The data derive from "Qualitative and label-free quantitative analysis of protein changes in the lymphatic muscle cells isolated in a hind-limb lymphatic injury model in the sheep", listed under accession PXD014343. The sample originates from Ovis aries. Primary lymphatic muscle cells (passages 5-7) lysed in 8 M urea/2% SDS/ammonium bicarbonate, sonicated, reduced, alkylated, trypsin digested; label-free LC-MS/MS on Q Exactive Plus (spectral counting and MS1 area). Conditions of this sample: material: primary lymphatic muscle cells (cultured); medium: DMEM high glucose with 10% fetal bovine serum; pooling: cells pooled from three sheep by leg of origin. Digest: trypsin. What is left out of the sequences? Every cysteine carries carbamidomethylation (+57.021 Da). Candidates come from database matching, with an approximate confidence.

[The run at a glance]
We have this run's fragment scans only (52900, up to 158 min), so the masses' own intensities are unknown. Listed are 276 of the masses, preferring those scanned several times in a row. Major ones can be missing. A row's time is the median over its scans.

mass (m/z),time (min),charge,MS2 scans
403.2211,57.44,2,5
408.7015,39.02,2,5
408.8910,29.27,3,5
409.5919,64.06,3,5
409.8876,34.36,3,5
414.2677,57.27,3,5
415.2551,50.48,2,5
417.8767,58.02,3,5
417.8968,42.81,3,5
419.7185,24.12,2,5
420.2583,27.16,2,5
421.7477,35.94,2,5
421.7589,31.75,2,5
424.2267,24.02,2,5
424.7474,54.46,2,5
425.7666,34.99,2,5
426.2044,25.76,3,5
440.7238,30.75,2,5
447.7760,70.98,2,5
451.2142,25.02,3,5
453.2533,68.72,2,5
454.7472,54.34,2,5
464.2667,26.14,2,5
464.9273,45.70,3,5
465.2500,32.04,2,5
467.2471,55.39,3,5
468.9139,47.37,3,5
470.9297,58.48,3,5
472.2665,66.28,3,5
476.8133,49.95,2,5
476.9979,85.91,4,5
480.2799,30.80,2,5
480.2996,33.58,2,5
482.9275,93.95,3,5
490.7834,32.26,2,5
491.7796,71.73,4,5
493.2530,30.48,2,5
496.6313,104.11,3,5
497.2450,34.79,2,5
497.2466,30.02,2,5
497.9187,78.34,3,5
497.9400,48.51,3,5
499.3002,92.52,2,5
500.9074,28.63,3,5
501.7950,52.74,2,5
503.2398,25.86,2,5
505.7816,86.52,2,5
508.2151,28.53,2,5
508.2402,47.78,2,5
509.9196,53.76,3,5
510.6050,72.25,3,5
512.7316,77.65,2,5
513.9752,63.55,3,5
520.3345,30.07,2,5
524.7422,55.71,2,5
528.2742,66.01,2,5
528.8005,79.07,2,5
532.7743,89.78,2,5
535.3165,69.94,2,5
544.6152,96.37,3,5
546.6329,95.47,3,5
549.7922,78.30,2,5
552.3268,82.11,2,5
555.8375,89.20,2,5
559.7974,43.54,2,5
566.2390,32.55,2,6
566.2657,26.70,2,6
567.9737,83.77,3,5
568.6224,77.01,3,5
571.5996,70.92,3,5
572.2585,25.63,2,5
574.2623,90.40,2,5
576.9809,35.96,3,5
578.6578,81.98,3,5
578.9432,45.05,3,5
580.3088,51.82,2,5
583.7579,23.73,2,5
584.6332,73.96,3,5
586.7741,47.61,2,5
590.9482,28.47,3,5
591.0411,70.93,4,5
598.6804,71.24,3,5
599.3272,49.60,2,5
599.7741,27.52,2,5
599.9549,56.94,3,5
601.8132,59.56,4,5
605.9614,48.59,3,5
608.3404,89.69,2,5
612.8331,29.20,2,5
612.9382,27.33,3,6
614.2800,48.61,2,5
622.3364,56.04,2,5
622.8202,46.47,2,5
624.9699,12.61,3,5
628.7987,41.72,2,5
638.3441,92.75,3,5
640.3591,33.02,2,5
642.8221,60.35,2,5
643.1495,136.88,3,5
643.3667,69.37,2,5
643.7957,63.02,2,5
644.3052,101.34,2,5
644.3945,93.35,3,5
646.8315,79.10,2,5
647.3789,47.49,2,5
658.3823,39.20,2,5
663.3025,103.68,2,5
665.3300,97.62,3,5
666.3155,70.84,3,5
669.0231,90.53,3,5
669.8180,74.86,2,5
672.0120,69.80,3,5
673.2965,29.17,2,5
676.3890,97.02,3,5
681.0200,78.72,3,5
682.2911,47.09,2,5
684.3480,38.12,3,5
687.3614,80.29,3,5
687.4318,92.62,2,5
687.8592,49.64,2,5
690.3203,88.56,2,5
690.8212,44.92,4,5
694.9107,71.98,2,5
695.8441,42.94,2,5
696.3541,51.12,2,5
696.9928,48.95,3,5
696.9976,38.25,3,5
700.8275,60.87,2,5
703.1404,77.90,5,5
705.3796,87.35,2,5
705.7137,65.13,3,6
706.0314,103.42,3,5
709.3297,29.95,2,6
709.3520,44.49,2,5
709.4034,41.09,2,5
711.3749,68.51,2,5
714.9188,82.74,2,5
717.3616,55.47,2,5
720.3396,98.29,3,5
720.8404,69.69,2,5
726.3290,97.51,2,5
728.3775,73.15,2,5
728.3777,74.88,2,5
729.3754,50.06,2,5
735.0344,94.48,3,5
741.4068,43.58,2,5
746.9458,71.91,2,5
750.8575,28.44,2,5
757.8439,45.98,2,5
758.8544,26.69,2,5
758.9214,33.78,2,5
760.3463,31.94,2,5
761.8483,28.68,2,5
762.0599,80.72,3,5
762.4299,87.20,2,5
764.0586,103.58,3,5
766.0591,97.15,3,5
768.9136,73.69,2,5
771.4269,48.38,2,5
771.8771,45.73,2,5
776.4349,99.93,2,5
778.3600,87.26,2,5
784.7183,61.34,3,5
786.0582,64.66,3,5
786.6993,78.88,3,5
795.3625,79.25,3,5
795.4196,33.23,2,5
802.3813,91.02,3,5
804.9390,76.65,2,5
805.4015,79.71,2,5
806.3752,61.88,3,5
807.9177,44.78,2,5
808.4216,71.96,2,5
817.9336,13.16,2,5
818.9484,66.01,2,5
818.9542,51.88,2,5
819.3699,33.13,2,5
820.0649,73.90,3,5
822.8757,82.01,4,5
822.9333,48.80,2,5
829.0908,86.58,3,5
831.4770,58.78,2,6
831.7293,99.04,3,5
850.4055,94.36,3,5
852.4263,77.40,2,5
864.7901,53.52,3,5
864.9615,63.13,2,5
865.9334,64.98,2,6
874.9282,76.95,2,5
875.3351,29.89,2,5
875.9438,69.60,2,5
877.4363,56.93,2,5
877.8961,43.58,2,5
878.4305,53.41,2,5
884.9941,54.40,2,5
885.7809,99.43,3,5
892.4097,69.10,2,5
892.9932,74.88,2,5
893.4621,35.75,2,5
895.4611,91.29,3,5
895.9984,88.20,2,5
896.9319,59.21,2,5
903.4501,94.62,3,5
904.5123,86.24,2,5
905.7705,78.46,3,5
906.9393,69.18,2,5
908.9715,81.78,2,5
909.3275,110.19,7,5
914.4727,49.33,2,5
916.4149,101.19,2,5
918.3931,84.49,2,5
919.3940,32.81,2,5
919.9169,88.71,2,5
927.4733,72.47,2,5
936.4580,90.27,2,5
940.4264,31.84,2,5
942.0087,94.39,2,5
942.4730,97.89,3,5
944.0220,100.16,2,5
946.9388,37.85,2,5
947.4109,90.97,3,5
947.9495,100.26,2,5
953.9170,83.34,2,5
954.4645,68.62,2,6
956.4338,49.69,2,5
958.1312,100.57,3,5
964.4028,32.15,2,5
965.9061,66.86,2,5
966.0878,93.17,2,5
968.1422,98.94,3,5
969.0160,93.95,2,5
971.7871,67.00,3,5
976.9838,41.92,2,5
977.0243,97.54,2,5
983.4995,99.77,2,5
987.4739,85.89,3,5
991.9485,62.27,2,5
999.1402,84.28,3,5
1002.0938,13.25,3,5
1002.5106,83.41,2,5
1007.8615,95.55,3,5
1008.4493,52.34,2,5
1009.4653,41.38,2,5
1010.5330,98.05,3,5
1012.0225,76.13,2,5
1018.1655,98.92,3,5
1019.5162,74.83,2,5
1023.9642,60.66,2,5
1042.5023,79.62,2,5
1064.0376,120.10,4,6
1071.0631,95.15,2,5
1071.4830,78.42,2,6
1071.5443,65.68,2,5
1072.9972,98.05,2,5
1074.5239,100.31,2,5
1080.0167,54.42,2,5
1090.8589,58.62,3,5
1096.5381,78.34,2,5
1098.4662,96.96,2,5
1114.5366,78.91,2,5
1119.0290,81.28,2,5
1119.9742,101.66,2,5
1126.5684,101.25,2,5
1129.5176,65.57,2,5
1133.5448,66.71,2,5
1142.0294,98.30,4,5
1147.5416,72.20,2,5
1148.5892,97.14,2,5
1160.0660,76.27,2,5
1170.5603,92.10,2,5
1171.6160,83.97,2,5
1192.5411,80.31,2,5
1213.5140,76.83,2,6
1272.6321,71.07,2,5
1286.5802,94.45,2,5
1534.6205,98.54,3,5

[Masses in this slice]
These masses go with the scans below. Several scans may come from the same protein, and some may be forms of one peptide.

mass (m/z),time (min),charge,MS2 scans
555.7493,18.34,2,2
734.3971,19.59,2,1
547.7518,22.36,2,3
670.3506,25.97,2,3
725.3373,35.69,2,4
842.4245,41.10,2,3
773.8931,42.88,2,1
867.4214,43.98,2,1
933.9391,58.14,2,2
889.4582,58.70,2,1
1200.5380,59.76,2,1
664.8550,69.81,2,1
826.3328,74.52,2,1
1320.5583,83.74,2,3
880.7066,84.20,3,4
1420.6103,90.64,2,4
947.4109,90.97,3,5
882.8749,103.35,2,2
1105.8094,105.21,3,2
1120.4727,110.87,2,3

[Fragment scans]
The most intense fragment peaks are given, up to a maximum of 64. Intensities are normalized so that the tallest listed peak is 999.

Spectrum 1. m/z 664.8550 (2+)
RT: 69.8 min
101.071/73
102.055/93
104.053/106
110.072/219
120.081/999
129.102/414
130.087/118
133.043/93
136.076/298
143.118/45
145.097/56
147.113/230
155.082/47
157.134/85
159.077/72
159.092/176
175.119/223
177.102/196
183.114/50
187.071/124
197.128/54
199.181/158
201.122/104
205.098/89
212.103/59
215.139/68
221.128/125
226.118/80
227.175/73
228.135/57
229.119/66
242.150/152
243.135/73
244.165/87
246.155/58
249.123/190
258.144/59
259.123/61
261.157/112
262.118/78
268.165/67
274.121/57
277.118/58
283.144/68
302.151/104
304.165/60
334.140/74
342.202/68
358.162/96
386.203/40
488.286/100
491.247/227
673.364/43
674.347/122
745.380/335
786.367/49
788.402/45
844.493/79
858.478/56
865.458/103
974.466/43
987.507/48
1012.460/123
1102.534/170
What each peak is: y1 = 175.119, y2 = 246.155, y4 = 488.286, y6 = 674.347, y7 = 745.380, y8 = 858.478, y9 = 987.507, y10 = 1102.534, b2 = 227.175, b3 = 342.202, a2 = 199.181, imm(E) = 102.055
Call: ILDEIAADIEAR
Certainty: almost certain, 99%
Next best: none found

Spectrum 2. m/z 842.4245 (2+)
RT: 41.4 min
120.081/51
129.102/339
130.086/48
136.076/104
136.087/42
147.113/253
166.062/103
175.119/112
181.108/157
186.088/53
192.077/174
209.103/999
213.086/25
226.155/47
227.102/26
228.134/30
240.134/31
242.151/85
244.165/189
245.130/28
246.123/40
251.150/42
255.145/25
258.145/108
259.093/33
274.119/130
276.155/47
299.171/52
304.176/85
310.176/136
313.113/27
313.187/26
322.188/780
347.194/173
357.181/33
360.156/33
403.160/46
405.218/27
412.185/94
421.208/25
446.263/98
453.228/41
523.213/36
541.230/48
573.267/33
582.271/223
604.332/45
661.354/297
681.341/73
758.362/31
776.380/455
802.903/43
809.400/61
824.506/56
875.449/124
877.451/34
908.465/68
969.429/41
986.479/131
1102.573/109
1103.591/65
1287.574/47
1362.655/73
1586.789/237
What each peak is: y1 = 147.113, y2 = 276.155, y3 = 347.194, y4 = 446.263, y6 = 604.332, y7 = 661.354, y8 = 776.380, y9 = 875.449, y11 = 1102.573, y13 = 1362.655, b2 = 209.103, b3 = 322.188, b4 = 453.228, b5 = 582.271, b6 = 681.341, b7 = 809.400, b8 = 908.465, y1-H2O = 129.102, y1-NH3 = 130.086, y2-H2O = 258.145, y8-H2O = 758.362, y10-NH3 = 986.479, b3-H2O = 304.176, a2 = 181.108, int VQ = 228.134, int LM = 245.130, int HL = 251.150
Call: AHLMEVQVN(deam)GGTVAEK
Certainty: almost certain, 99%
Next best: none found

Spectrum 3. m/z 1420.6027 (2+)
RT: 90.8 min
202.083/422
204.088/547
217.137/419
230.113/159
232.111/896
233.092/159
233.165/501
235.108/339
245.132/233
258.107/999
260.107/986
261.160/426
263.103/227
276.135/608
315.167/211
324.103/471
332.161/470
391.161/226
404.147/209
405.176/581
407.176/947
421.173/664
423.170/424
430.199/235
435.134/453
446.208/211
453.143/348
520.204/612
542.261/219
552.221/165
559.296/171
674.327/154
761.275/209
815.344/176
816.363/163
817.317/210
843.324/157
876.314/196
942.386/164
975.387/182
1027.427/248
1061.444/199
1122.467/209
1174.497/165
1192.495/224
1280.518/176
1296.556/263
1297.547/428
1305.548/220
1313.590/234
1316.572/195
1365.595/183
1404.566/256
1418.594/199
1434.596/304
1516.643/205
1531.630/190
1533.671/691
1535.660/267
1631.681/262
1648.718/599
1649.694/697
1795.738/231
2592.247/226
What each peak is: y12 = 1535.660, y13 = 1649.694, b2 = 245.132, b3 = 332.161, b4 = 446.208, b5 = 559.296, b6 = 674.327, b11 = 1305.548, b12 = 1434.596, b13 = 1533.671, b14 = 1648.718, b15 = 1795.738, b5-NH3 = 542.261, b7-NH3 = 817.317, b10-NH3 = 1174.497, b13-NH3 = 1516.643, b14-NH3 = 1631.681, a2 = 217.137, int SNL = 315.167, int DFQ = 391.161, int FQE = 405.176, int CVF = 407.176, int QEY = 421.173, int YCV = 423.170, int EYC-H2O = 435.134, int EYC = 453.143, int DFQE = 520.204
Call: LMSNLDCNKDNEVDFQEYCVFLS
Certainty: highly likely, 90%
Next best: none found

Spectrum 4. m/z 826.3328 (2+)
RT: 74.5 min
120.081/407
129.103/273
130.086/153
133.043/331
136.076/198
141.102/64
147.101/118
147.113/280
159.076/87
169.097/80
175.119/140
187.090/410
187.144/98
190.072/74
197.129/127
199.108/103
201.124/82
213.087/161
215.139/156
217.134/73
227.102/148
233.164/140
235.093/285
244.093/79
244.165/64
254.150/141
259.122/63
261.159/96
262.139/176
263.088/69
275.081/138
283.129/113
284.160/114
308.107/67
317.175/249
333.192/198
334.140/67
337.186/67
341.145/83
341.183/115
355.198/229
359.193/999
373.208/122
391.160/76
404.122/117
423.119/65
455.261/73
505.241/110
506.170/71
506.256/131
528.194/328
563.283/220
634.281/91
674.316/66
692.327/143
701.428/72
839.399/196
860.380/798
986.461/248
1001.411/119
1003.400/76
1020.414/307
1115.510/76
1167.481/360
What each peak is: y1 = 147.113, y2 = 262.139, y3 = 359.193, y4 = 506.256, y5 = 563.283, y6 = 692.327, y7 = 839.399, y8 = 986.461, y9 = 1115.510, b2 = 263.088, b3 = 423.119, y1-H2O = 129.103, y1-NH3 = 130.086, y3-H2O = 341.183, y6-H2O = 674.316, a2 = 235.093, int FEG = 334.140, int NEF = 391.160, int CNE = 404.122, imm(F) = 120.081, imm(C(cam)) = 133.043
Call: MMCNEFFEGFPDK
Certainty: almost certain, 99%
Next best: none found

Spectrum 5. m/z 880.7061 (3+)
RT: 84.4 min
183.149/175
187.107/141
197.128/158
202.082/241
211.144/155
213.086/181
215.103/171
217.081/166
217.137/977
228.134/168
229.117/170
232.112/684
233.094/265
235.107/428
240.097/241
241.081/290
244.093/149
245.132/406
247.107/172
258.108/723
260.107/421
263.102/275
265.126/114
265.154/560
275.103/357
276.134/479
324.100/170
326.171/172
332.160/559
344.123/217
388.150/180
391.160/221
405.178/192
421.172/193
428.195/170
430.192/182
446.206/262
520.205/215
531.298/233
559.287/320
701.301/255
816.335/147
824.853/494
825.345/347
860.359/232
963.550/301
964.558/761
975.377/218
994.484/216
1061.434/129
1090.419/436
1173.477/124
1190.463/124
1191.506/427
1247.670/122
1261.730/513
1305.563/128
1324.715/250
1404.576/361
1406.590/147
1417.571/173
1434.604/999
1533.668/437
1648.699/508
Relative to scan 3, the neutral mass is about 200.09 Da lighter. Recurring here: that scan's b2, b3, b4, b5, b11, b12, b13 and b14.
What each peak is: y2 = 265.154, b2 = 245.132, b3 = 332.160, b4 = 446.206, b5 = 559.287, b10 = 1191.506, b11 = 1305.563, b12 = 1434.604, b13 = 1533.668, b14 = 1648.699, b14²⁺ = 824.853, y7-NH3 = 975.377, y8-NH3 = 1090.419, b4-H2O = 428.195, b7-H2O = 816.335, b12-NH3 = 1417.571, a2 = 217.137, a5 = 531.298, int DFQ = 391.160, int FQE = 405.178, int QEY = 421.172, int SNLD = 430.192, int DFQE = 520.205
Call: LMSNLDCNKDNEVDFQEYCVF
Certainty: almost certain, 99%
Next best: none found

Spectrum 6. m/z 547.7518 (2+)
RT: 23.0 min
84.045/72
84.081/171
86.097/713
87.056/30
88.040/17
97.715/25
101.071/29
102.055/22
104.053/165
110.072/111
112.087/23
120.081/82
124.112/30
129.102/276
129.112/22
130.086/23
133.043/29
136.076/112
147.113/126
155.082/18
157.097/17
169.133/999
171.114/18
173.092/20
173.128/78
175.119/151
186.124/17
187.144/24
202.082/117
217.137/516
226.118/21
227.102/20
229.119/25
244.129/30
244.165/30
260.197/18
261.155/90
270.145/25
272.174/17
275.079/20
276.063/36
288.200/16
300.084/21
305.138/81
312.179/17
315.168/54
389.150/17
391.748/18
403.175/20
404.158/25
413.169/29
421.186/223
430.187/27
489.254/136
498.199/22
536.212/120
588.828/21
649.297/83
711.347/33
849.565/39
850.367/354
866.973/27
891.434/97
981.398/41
What each peak is: y1 = 147.113, y2 = 261.155, y3 = 421.186, y4 = 536.212, y5 = 649.297, y7 = 850.367, y1-H2O = 129.102, y1-NH3 = 130.086, y2-NH3 = 244.129, y3-H2O = 403.175, y3-NH3 = 404.158, a2 = 217.137, int SN = 202.082, int LD = 229.119, int CN = 275.079, int DC = 276.063, int SNL = 315.168, int LDC = 389.150, imm(K-NH3) = 84.081, imm(L/I) = 86.097, imm(N) = 87.056, imm(D) = 88.040, imm(M) = 104.053, imm(C(cam)) = 133.043
Call: LMSNLDCNK
Certainty: almost certain, 99%
Next best: none found

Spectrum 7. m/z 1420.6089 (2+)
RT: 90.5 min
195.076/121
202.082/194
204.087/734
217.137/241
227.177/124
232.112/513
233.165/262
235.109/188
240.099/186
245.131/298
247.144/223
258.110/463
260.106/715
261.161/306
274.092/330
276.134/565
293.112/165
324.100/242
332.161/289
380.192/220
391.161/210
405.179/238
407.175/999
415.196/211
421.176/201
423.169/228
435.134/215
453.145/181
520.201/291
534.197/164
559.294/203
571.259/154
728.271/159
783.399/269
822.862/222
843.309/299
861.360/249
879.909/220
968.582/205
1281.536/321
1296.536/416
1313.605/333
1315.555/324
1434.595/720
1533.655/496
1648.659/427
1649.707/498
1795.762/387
Same precursor as scan 3 and at about the same time. Recurring here: scan 3's b2, b3, b5, b12, b13, b15 and y13.
What each peak is: y13 = 1649.707, b2 = 245.131, b3 = 332.161, b5 = 559.294, b12 = 1434.595, b13 = 1533.655, b15 = 1795.762, a2 = 217.137, int DFQ = 391.161, int FQE = 405.179, int CVF = 407.175, int YCV = 423.169, int EYC-H2O = 435.134, int EYC = 453.145, int DFQE = 520.201
Call: LMSNLDCNKDNEVDFQEYCVFLS
Certainty: more likely than not, 80%
Next best: none of these - less likely, 20%

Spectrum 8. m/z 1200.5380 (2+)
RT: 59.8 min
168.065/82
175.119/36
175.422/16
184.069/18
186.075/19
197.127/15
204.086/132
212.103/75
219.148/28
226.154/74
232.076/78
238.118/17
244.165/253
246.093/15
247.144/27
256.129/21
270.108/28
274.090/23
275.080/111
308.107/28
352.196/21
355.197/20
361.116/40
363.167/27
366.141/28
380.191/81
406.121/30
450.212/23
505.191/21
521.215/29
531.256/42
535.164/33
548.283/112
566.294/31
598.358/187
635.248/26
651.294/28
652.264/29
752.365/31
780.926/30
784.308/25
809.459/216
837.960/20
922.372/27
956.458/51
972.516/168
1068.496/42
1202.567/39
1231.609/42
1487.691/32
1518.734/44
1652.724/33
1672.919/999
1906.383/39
What each peak is: y2 = 244.165, y6 = 598.358, y8 = 809.459, y9 = 972.516, y11 = 1231.609, y14 = 1518.734, b2 = 247.144, b4 = 521.215, b5 = 652.264, y2-H2O = 226.154, a2 = 219.148, int PAS-H2O = 238.118, int PAS = 256.129, int PASV = 355.197, int PNPA = 380.191, int CNM = 406.121, int CNME = 535.164, int PNPASV = 566.294
Call: VFCNMETGETCVYPNPASVPK
Certainty: highly likely, 90%
Next best: none found

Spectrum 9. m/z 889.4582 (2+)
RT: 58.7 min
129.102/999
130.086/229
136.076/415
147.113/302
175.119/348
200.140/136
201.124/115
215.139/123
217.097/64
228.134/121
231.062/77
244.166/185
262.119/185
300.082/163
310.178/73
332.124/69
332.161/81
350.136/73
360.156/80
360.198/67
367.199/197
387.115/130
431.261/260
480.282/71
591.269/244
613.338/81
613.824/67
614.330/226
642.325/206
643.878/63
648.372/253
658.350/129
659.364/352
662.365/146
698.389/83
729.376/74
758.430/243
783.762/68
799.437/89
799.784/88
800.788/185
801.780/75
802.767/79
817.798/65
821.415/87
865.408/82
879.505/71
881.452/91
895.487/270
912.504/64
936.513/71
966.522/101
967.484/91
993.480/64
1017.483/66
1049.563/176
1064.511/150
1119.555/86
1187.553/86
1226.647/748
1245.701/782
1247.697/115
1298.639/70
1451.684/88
What each peak is: y1 = 147.113, y2 = 310.178, y3 = 367.199, y4 = 480.282, y6 = 698.389, y7 = 799.437, y11 = 1245.701, b2 = 231.062, b12 = 1298.639, y1-H2O = 129.102, y1-NH3 = 130.086, y8-NH3 = 895.487, b3-H2O = 300.082, b4-H2O = 387.115, imm(Y) = 136.076
Call: DDSSKPVHLTAFLGYK
Certainty: almost certain, 99%
Next best: none found

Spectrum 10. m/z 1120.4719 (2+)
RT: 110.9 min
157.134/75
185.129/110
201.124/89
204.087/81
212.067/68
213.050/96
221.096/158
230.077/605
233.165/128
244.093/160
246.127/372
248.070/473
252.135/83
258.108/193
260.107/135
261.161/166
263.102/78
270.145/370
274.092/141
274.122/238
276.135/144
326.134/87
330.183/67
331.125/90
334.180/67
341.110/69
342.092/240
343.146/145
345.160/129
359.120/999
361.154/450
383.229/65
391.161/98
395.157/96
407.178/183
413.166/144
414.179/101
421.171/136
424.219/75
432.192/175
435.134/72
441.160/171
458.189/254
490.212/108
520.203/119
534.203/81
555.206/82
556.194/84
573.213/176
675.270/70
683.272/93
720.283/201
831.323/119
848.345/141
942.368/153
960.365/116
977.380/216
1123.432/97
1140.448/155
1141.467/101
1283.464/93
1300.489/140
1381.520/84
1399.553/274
What each peak is: y2 = 221.096, y3 = 334.180, b2 = 230.077, b3 = 359.120, b4 = 458.189, b5 = 573.213, b6 = 720.283, b7 = 848.345, b8 = 977.380, b9 = 1140.448, b10 = 1300.489, b11 = 1399.553, b2-H2O = 212.067, b2-NH3 = 213.050, b3-H2O = 341.110, b3-NH3 = 342.092, b4-NH3 = 441.160, b5-H2O = 555.206, b5-NH3 = 556.194, b7-NH3 = 831.323, b8-NH3 = 960.365, b9-NH3 = 1123.432, b10-NH3 = 1283.464, a3 = 331.125, int IA-CO = 157.134, int IA = 185.129, int LS = 201.124, int FL-CO = 233.165, int NE = 244.093, int CI-CO = 246.127, int SC = 248.070, int QE = 258.108, int CV = 260.107, int FL = 261.161, int DF = 263.102, int CI = 274.122, int FQ = 276.135, int LSC-H2O = 343.146, int CIA = 345.160, int LSC = 361.154, int DFQ = 391.161, int CVF = 407.178, int QEY = 421.171, int SCIA = 432.192, int DFQE = 520.203
Call: DNEVDFQEYCVFLSCIAM
Certainty: almost certain, 98%
Next best: none found

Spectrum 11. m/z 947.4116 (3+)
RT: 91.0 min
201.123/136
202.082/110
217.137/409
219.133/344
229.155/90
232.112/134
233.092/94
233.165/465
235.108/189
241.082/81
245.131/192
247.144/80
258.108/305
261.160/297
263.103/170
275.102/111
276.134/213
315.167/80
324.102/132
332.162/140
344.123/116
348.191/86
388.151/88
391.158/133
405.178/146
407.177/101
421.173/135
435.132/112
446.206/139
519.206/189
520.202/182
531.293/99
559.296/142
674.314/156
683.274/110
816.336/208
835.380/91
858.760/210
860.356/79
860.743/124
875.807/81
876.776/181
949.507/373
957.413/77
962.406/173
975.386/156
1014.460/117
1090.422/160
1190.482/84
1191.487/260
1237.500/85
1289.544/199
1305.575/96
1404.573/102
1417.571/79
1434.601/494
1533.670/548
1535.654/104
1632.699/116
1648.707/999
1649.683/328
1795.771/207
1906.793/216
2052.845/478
The same neutral mass as scan 3, in a different charge state and at about the same time. Shared peaks include that scan's b6, b11, b12, b13, b14, b15, y12 and y13.
What each peak is: y2 = 219.133, y12 = 1535.654, y13 = 1649.683, b2 = 245.131, b3 = 332.162, b4 = 446.206, b5 = 559.296, b6 = 674.314, b11 = 1305.575, b12 = 1434.601, b13 = 1533.670, b14 = 1648.707, b15 = 1795.771, b16²⁺ = 962.406, b17 = 2052.845, y2-H2O = 201.123, y3-H2O = 348.191, y10-H2O = 1289.544, y13-NH3 = 1632.699, b7-H2O = 816.336, b12-NH3 = 1417.571, b16-NH3 = 1906.793, a2 = 217.137, a5 = 531.293, int SN = 202.082, int FL-CO = 233.165, int DF-CO = 235.108, int VF = 247.144, int QE = 258.108, int FL = 261.160, int DF = 263.103, int FQ = 276.134, int SNL = 315.167, int YC = 324.102, int DFQ = 391.158, int FQE = 405.178, int CVF = 407.177, int QEY = 421.173, int DFQE = 520.202
Call: LMSNLDCNKDNEVDFQEYCVFLS
Certainty: almost certain, 99%
Next best: none found

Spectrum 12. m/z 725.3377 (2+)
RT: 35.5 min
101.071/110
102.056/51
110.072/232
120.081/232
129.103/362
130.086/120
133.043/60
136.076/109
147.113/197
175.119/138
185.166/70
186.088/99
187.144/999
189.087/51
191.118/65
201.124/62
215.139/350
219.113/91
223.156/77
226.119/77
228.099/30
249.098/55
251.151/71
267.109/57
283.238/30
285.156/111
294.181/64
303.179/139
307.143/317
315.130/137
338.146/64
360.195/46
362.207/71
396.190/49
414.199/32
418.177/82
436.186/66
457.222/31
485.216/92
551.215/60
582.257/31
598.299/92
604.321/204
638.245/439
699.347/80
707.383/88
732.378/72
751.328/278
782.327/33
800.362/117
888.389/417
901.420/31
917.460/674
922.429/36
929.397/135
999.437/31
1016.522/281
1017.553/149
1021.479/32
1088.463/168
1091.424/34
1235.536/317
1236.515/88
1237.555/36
What each peak is: y1 = 147.113, y2 = 307.143, y3 = 436.186, y4 = 551.215, y5 = 638.245, y6 = 751.328, y7 = 888.389, y9 = 1088.463, y10 = 1235.536, b2 = 215.139, b3 = 362.207, b6 = 699.347, y1-H2O = 129.103, y1-NH3 = 130.086, y3-H2O = 418.177, a2 = 187.144, int FA-CO = 191.118, int IS = 201.124, int FA = 219.113, int HI-CO = 223.156, int EH-H2O = 249.098, int HI = 251.151, int EH = 267.109, int AEH = 338.146, int FAEH = 485.216, imm(E) = 102.056, imm(H) = 110.072, imm(F) = 120.081, imm(C(cam)) = 133.043
Call: TIFAEHISDECK
Certainty: almost certain, 99%
Next best: none found

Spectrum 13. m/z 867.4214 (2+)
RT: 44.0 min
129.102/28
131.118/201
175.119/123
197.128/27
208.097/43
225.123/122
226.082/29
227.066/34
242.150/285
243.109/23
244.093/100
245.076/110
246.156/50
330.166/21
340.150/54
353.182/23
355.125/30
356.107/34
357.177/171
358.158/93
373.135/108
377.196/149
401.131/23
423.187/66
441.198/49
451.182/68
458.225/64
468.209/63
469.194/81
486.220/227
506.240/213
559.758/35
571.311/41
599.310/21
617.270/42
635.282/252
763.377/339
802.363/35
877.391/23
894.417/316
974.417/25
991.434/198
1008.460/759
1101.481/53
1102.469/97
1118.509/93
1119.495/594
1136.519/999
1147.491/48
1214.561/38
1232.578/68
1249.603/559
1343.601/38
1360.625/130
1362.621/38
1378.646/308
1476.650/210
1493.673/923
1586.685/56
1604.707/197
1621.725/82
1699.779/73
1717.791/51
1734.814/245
What each peak is: y1 = 175.119, y2 = 246.156, y3 = 377.196, b2 = 242.150, b3 = 357.177, b4 = 486.220, y11-NH3 = 1360.625, b2-NH3 = 225.123, b3-NH3 = 340.150, b4-H2O = 468.209, b4-NH3 = 469.194, a4 = 458.225
Call: QIDEVDMELQRMAR
Certainty: more likely than not, 70%
Next best: none of these - less likely, 30%
Another precursor seems to contribute: LQDEIQNMKEEMAR, 2+, precursor 867.91. Ions: y4 = 506.240, y5 = 635.282, y6 = 763.377, y7 = 894.417, y8 = 1008.460, y9 = 1136.519, y10 = 1249.603, y11 = 1378.646, y12 = 1493.673, y13 = 1621.725

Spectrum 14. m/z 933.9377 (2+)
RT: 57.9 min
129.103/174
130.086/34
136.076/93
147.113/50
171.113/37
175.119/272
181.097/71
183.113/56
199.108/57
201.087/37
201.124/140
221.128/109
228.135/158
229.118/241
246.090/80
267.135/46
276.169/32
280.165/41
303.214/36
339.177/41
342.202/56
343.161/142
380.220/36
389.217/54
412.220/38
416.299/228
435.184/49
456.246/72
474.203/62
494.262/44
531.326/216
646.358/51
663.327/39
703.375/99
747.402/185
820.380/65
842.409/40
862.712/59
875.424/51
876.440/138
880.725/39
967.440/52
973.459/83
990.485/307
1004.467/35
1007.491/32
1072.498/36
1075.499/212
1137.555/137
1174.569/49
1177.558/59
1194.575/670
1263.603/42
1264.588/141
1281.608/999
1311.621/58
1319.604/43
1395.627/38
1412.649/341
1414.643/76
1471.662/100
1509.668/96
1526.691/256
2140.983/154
What each peak is: no assignments
Call: no reliable match
Some peaks fit a peptide that may have been co-isolated: IDINMSGFNETDDLKR, 2+, precursor 934.44. Ions: y1 = 175.119, b2 = 229.118, y2 = 303.214, b3 = 342.202, y3 = 416.299, b4 = 456.246, y4 = 531.326, y6 = 747.402, y7 = 876.440, y8 = 990.485, y9 = 1137.555, y10 = 1194.575, y11 = 1281.608, y12 = 1412.649, y13 = 1526.691

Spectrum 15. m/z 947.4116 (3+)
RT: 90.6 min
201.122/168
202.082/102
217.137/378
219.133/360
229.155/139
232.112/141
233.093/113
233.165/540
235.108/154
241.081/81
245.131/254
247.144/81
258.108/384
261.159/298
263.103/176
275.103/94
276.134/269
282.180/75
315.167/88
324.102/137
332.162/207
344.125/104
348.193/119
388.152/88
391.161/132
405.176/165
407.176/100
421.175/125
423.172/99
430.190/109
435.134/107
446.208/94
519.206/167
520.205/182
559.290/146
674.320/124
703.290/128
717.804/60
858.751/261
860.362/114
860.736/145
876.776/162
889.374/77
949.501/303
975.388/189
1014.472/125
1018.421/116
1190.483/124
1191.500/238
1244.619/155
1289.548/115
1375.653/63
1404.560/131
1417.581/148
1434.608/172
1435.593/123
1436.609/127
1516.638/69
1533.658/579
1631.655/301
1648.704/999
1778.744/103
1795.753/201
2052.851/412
Same precursor as scan 11 and at about the same time. Recurring here: scan 11's b5, b6, b12, b13, b14, b15, b17 and y2.
What each peak is: y2 = 219.133, b2 = 245.131, b3 = 332.162, b4 = 446.208, b5 = 559.290, b6 = 674.320, b10 = 1191.500, b12 = 1434.608, b12²⁺ = 717.804, b13 = 1533.658, b14 = 1648.704, b15 = 1795.753, b17 = 2052.851, y2-H2O = 201.122, y3-H2O = 348.193, y10-H2O = 1289.548, b12-NH3 = 1417.581, b13-NH3 = 1516.638, b14-NH3 = 1631.655, b15-NH3 = 1778.744, b15-H2O²⁺ = 889.374, b17-NH3²⁺ = 1018.421, a2 = 217.137, int SN = 202.082, int FL-CO = 233.165, int DF-CO = 235.108, int VF = 247.144, int QE = 258.108, int FL = 261.159, int DF = 263.103, int FQ = 276.134, int SNL = 315.167, int YC = 324.102, int DFQ = 391.161, int FQE = 405.176, int CVF = 407.176, int YCV = 423.172, int SNLD = 430.190, int DFQE = 520.205
Call: LMSNLDCNKDNEVDFQEYCVFLS
Certainty: almost certain, 99%
Next best: none found

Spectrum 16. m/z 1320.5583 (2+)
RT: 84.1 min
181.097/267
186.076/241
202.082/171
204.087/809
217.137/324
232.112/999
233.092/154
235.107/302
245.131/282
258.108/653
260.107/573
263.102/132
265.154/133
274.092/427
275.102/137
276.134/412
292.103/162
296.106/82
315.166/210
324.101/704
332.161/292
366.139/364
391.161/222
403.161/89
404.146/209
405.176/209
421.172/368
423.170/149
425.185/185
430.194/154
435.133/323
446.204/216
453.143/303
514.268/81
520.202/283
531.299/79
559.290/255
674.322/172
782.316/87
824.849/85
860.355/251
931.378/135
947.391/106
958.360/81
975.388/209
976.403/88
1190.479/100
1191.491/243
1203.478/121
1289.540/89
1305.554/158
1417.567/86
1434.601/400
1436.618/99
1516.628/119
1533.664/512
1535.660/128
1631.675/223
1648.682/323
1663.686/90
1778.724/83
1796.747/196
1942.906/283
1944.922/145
Same neutral mass as scan 5, at another charge and at about the same time. Shared peaks include that scan's b4, b5, b11, b12, b13, b14, b14²⁺ and y2.
What each peak is: y2 = 265.154, y3 = 425.185, b2 = 245.131, b3 = 332.161, b4 = 446.204, b5 = 559.290, b6 = 674.322, b11 = 1305.554, b12 = 1434.601, b13 = 1533.664, b14 = 1648.682, b14²⁺ = 824.849, y7-NH3 = 975.388, b12-NH3 = 1417.567, b13-NH3 = 1516.628, b14-NH3 = 1631.675, b15-NH3 = 1778.724, a2 = 217.137, int SNL = 315.166, int DFQ = 391.161, int QEY-H2O = 403.161, int FQE = 405.176, int QEY = 421.172, int YCV = 423.170, int SNLD = 430.194, int EYC-H2O = 435.133, int EYC = 453.143, int DFQE = 520.202
Call: LMSNLDCNKDNEVDFQEYCVF
Certainty: almost certain, 99%
Next best: none found

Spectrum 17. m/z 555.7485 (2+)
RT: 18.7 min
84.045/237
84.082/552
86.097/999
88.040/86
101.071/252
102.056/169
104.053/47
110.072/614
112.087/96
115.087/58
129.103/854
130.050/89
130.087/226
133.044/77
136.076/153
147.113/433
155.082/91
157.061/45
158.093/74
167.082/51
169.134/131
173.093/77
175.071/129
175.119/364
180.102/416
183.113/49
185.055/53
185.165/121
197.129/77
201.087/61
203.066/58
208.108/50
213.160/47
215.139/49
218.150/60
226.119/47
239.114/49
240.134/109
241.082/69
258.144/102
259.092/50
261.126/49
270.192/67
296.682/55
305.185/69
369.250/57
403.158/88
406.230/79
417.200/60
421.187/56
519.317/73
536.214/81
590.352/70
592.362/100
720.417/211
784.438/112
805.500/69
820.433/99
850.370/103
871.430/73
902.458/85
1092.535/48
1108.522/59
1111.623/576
Against scan 6, this peptide measures about 15.99 Da heavier. Recurring here: that scan's y1, y3, y4 and y7.
What each peak is: y1 = 147.113, y3 = 421.187, y4 = 536.214, y7 = 850.370, b2 = 261.126, y1-H2O = 129.103, y1-NH3 = 130.087, b2-CH4SO = 197.129, imm(K-NH3) = 84.082, imm(L/I) = 86.097, imm(D) = 88.040, imm(M) = 104.053, imm(C(cam)) = 133.044
Call: LM(ox)SNLDCNK
Certainty: almost certain, 98%
Next best: none found
Another precursor seems to contribute: DSQEEEKTEALTSAK, 3+, precursor 555.93. Ions: b2 = 203.066, y2 = 218.150, y3 = 305.185, y4 = 406.230, y5 = 519.317, y6 = 590.352

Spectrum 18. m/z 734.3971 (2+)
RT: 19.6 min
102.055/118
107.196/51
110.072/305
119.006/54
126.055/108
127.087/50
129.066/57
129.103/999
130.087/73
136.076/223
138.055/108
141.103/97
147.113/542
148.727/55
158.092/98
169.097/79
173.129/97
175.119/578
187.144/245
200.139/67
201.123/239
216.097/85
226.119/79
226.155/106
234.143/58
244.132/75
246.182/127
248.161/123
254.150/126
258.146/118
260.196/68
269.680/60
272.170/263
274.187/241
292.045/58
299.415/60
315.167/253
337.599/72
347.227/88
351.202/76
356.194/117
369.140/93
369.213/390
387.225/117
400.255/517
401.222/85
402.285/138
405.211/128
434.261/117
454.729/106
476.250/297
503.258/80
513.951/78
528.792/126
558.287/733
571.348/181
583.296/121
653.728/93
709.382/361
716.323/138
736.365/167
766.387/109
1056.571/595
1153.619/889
What each peak is: y1 = 147.113, y2 = 246.182, y5 = 571.348, y9 = 1056.571, y9²⁺ = 528.792, y10 = 1153.619, b2 = 244.132, b3 = 315.167, y1-H2O = 129.103, y1-NH3 = 130.087, b2-H2O = 226.119, int PPMEK = 583.296, imm(E) = 102.055
Call: KDAPPMEKPEVVK
Certainty: almost certain, 99%
Next best: none found

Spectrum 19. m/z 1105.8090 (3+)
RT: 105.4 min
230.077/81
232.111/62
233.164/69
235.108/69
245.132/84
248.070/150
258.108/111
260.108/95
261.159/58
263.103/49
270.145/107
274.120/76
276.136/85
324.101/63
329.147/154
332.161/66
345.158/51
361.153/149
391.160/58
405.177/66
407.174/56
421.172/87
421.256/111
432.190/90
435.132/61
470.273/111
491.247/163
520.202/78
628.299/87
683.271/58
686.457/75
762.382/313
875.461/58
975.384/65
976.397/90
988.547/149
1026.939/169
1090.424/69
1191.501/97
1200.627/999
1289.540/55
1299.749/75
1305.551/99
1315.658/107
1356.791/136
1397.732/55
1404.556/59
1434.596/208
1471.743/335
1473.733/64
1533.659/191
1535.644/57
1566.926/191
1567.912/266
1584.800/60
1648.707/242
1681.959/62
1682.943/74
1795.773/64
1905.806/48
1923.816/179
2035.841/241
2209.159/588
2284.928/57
Against scan 11, this peptide measures about 475.19 Da heavier. Shared peaks include scan 11's b2, b3, b11, b12, b13, b14 and b15.
What each peak is: b2 = 245.132, b3 = 332.161, b10 = 1191.501, b11 = 1305.551, b12 = 1434.596, b13 = 1533.659, b14 = 1648.707, b15 = 1795.773, b16 = 1923.816, b17²⁺ = 1026.939, b16-H2O = 1905.806, b17-NH3 = 2035.841, int CIA = 345.158, int LSC = 361.153, int DFQ = 391.160, int FQE = 405.177, int CVF = 407.174, int QEY = 421.172, int SCIA = 432.190, int DFQE = 520.202
Call: LMSNLDCNKDNEVDFQEYCVFLSCIAM
Certainty: highly likely, 90%
Next best: none found

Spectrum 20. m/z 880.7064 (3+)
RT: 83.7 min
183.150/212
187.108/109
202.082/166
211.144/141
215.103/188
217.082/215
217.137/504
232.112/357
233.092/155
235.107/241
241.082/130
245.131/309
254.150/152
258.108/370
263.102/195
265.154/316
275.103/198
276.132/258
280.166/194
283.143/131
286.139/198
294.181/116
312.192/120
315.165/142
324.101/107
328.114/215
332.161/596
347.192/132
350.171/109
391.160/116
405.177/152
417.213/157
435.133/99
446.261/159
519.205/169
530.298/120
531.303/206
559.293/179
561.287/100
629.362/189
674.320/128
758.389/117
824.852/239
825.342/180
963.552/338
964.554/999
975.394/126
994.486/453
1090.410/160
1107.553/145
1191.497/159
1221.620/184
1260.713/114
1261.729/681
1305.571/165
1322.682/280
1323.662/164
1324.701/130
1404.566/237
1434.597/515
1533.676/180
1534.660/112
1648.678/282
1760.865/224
Same precursor as scan 5. Recurring here: that scan's b5, b10, b11, b12, b13, b14, b14²⁺ and y2.
What each peak is: y2 = 265.154, b2 = 245.131, b3 = 332.161, b5 = 559.293, b6 = 674.320, b10 = 1191.497, b11 = 1305.571, b12 = 1434.597, b13 = 1533.676, b14 = 1648.678, b14²⁺ = 824.852, y7-NH3 = 975.394, y8-NH3 = 1090.410, a2 = 217.137, int SNL = 315.165, int DFQ = 391.160, int FQE = 405.177
Call: LMSNLDCNKDNEVDFQEYCVF
Certainty: almost certain, 99%
Next best: none found

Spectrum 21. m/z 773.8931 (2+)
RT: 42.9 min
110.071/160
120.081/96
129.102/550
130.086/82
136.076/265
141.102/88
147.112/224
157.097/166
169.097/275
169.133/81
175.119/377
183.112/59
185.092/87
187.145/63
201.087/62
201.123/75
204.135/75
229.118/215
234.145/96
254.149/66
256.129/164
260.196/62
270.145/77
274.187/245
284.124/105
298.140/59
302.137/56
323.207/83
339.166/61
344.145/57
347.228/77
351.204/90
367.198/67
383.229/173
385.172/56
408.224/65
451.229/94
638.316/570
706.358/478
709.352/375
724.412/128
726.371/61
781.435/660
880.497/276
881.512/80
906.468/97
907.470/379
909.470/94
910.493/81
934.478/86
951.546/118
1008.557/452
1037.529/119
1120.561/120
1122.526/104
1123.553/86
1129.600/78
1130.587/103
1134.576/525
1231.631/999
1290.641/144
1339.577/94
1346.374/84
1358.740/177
What each peak is: y1 = 147.112, y2 = 234.145, y7 = 709.352, y11 = 1037.529, y12 = 1134.576, y13 = 1231.631, b2 = 229.118, b7 = 638.316, b10 = 909.470, y1-H2O = 129.102, y1-NH3 = 130.086, b3-H2O = 298.140, a2 = 201.123, int APS = 256.129, int SPPG = 339.166, imm(Y) = 136.076
Call: LDSPPGASLAPSGYSK
Certainty: almost certain, 99%
Next best: none found
Another precursor seems to contribute: GEPGPVGAVGPAGAVGPR, 2+, precursor 772.91. Ions: y1 = 175.119, b3 = 284.124, y8 = 724.412, y9 = 781.435, y10 = 880.497, y12 = 1008.557

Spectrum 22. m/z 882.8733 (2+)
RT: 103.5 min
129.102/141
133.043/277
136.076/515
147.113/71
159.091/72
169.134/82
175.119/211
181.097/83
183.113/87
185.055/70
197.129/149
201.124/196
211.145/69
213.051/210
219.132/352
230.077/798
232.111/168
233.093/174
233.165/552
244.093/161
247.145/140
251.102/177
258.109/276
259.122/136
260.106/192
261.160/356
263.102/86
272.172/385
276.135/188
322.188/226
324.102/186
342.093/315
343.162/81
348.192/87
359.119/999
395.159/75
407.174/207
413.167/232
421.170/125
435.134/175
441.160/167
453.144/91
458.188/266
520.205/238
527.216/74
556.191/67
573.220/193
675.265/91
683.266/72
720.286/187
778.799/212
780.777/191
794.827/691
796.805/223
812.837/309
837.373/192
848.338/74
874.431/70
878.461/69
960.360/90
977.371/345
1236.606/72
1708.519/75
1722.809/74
Against scan 10, the neutral mass is about 475.20 Da lighter. Shared peaks include scan 10's b2, b3, b4, b5, b6, b7 and b8.
What each peak is: y2 = 219.132, b2 = 230.077, b3 = 359.119, b4 = 458.188, b5 = 573.220, b6 = 720.286, b7 = 848.338, b8 = 977.371, y2-H2O = 201.124, y3-H2O = 348.192, b2-NH3 = 213.051, b3-NH3 = 342.093, b4-NH3 = 441.160, b5-NH3 = 556.191, b8-NH3 = 960.360, int NEV = 343.162, int CVF = 407.174, int QEY = 421.170, int EYC-H2O = 435.134, int EYC = 453.144, int DFQE = 520.205, imm(C(cam)) = 133.043, imm(Y) = 136.076
Call: DNEVDFQEYCVFLS
Certainty: almost certain, 99%
Next best: none found

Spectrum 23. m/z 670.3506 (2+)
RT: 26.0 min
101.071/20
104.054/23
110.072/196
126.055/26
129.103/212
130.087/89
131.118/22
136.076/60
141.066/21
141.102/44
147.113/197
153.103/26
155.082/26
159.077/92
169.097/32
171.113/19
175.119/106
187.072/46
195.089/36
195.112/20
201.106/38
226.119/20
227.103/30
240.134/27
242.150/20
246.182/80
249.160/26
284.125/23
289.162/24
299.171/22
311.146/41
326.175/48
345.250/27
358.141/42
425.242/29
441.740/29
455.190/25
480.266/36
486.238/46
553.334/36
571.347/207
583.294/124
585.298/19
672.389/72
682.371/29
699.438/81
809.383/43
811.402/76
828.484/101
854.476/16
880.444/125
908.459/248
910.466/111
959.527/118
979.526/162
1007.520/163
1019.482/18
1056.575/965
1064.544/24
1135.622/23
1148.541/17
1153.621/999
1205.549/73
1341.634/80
Relative to scan 18, the neutral mass is about 128.09 Da lighter. Shared peaks include that scan's y1, y2, y5, y9 and y10. Shifted by that mass: that scan's b3 to 187.072 (b2 here).
What each peak is: y1 = 147.113, y2 = 246.182, y3 = 345.250, y5 = 571.347, y6 = 699.438, y7 = 828.484, y8 = 959.527, y8²⁺ = 480.266, y9 = 1056.575, y10 = 1153.621, b2 = 187.072, b3 = 284.125, y1-H2O = 129.103, y1-NH3 = 130.087, y5-H2O = 553.334, y10-H2O = 1135.622, a2 = 159.077, int AP-CO = 141.102, int AP = 169.097, int PP = 195.112, int PE = 227.103, int PME = 358.141, int PEVV = 425.242, int PMEK = 486.238, int PPMEK = 583.294, imm(M) = 104.054
Call: DAPPMEKPEVVK
Certainty: almost certain, 99%
Next best: none found

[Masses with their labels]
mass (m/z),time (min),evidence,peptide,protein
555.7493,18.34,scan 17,LM(ox)SNLDCNK,Protein S100 (A0A6P3DZN7)
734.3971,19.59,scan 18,KDAPPMEKPEVVK,RPS15
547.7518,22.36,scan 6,LMSNLDCNK,Protein S100 (A0A6P3DZN7)
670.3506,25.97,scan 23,DAPPMEKPEVVK,RPS15
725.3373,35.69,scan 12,TIFAEHISDECK,RPL3
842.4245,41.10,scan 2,AHLMEVQVN(deam)GGTVAEK,RPL3
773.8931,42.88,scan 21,LDSPPGASLAPSGYSK,PYCR1
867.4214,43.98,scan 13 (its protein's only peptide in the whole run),QIDEVDMELQRMAR (uncertain),"APOB, if the peptide is right (rests on one peptide)"
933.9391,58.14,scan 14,unknown,-
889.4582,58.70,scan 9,DDSSKPVHLTAFLGYK,RPL3
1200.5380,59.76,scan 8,VFCNMETGETCVYPNPASVPK,COL2A1
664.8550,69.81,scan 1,ILDEIAADIEAR,PYCR1
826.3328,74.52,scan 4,MMCNEFFEGFPDK,Protein S100 (A0A6P3DZN7)
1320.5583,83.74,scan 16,LMSNLDCNKDNEVDFQEYCVF,Protein S100 (A0A6P3DZN7)
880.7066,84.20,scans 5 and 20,LMSNLDCNKDNEVDFQEYCVF,Protein S100 (A0A6P3DZN7)
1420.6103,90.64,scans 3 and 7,LMSNLDCNKDNEVDFQEYCVFLS,Protein S100 (A0A6P3DZN7)
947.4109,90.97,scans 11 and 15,LMSNLDCNKDNEVDFQEYCVFLS,Protein S100 (A0A6P3DZN7)
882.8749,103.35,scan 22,DNEVDFQEYCVFLS,Protein S100 (A0A6P3DZN7)
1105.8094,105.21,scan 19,LMSNLDCNKDNEVDFQEYCVFLSCIAM,Protein S100 (A0A6P3DZN7)
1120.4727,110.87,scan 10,DNEVDFQEYCVFLSCIAM,Protein S100 (A0A6P3DZN7)

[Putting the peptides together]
- Scans 1 and 21: 2 peptides of Pyrroline-5-carboxylate reductase 1 (PYCR1, A0AC11CP86). These scans cover residues 78-89 and 292-307 of its 327 residues.
- Scans 2, 9 and 12: 3 peptides of Ribosomal protein L3 (RPL3, A0AC11DMA1). These scans cover residues 85-100, 154-165 and 228-243 of its 453 residues.
- Scans 3, 4, 5, 6, 10, 11, 15, 16, 17, 19, 20 and 22: 7 peptides of Protein S100 (JEQ12_000901, A0A6P3DZN7). These scans cover residues 58-96 of its 101 residues. Scan 7 may belong here too.
- Scans 18 and 23: 2 peptides of Uncharacterized protein (RPS15, A0AC11BXI7). These scans cover residues 65-77 of its 145 residues.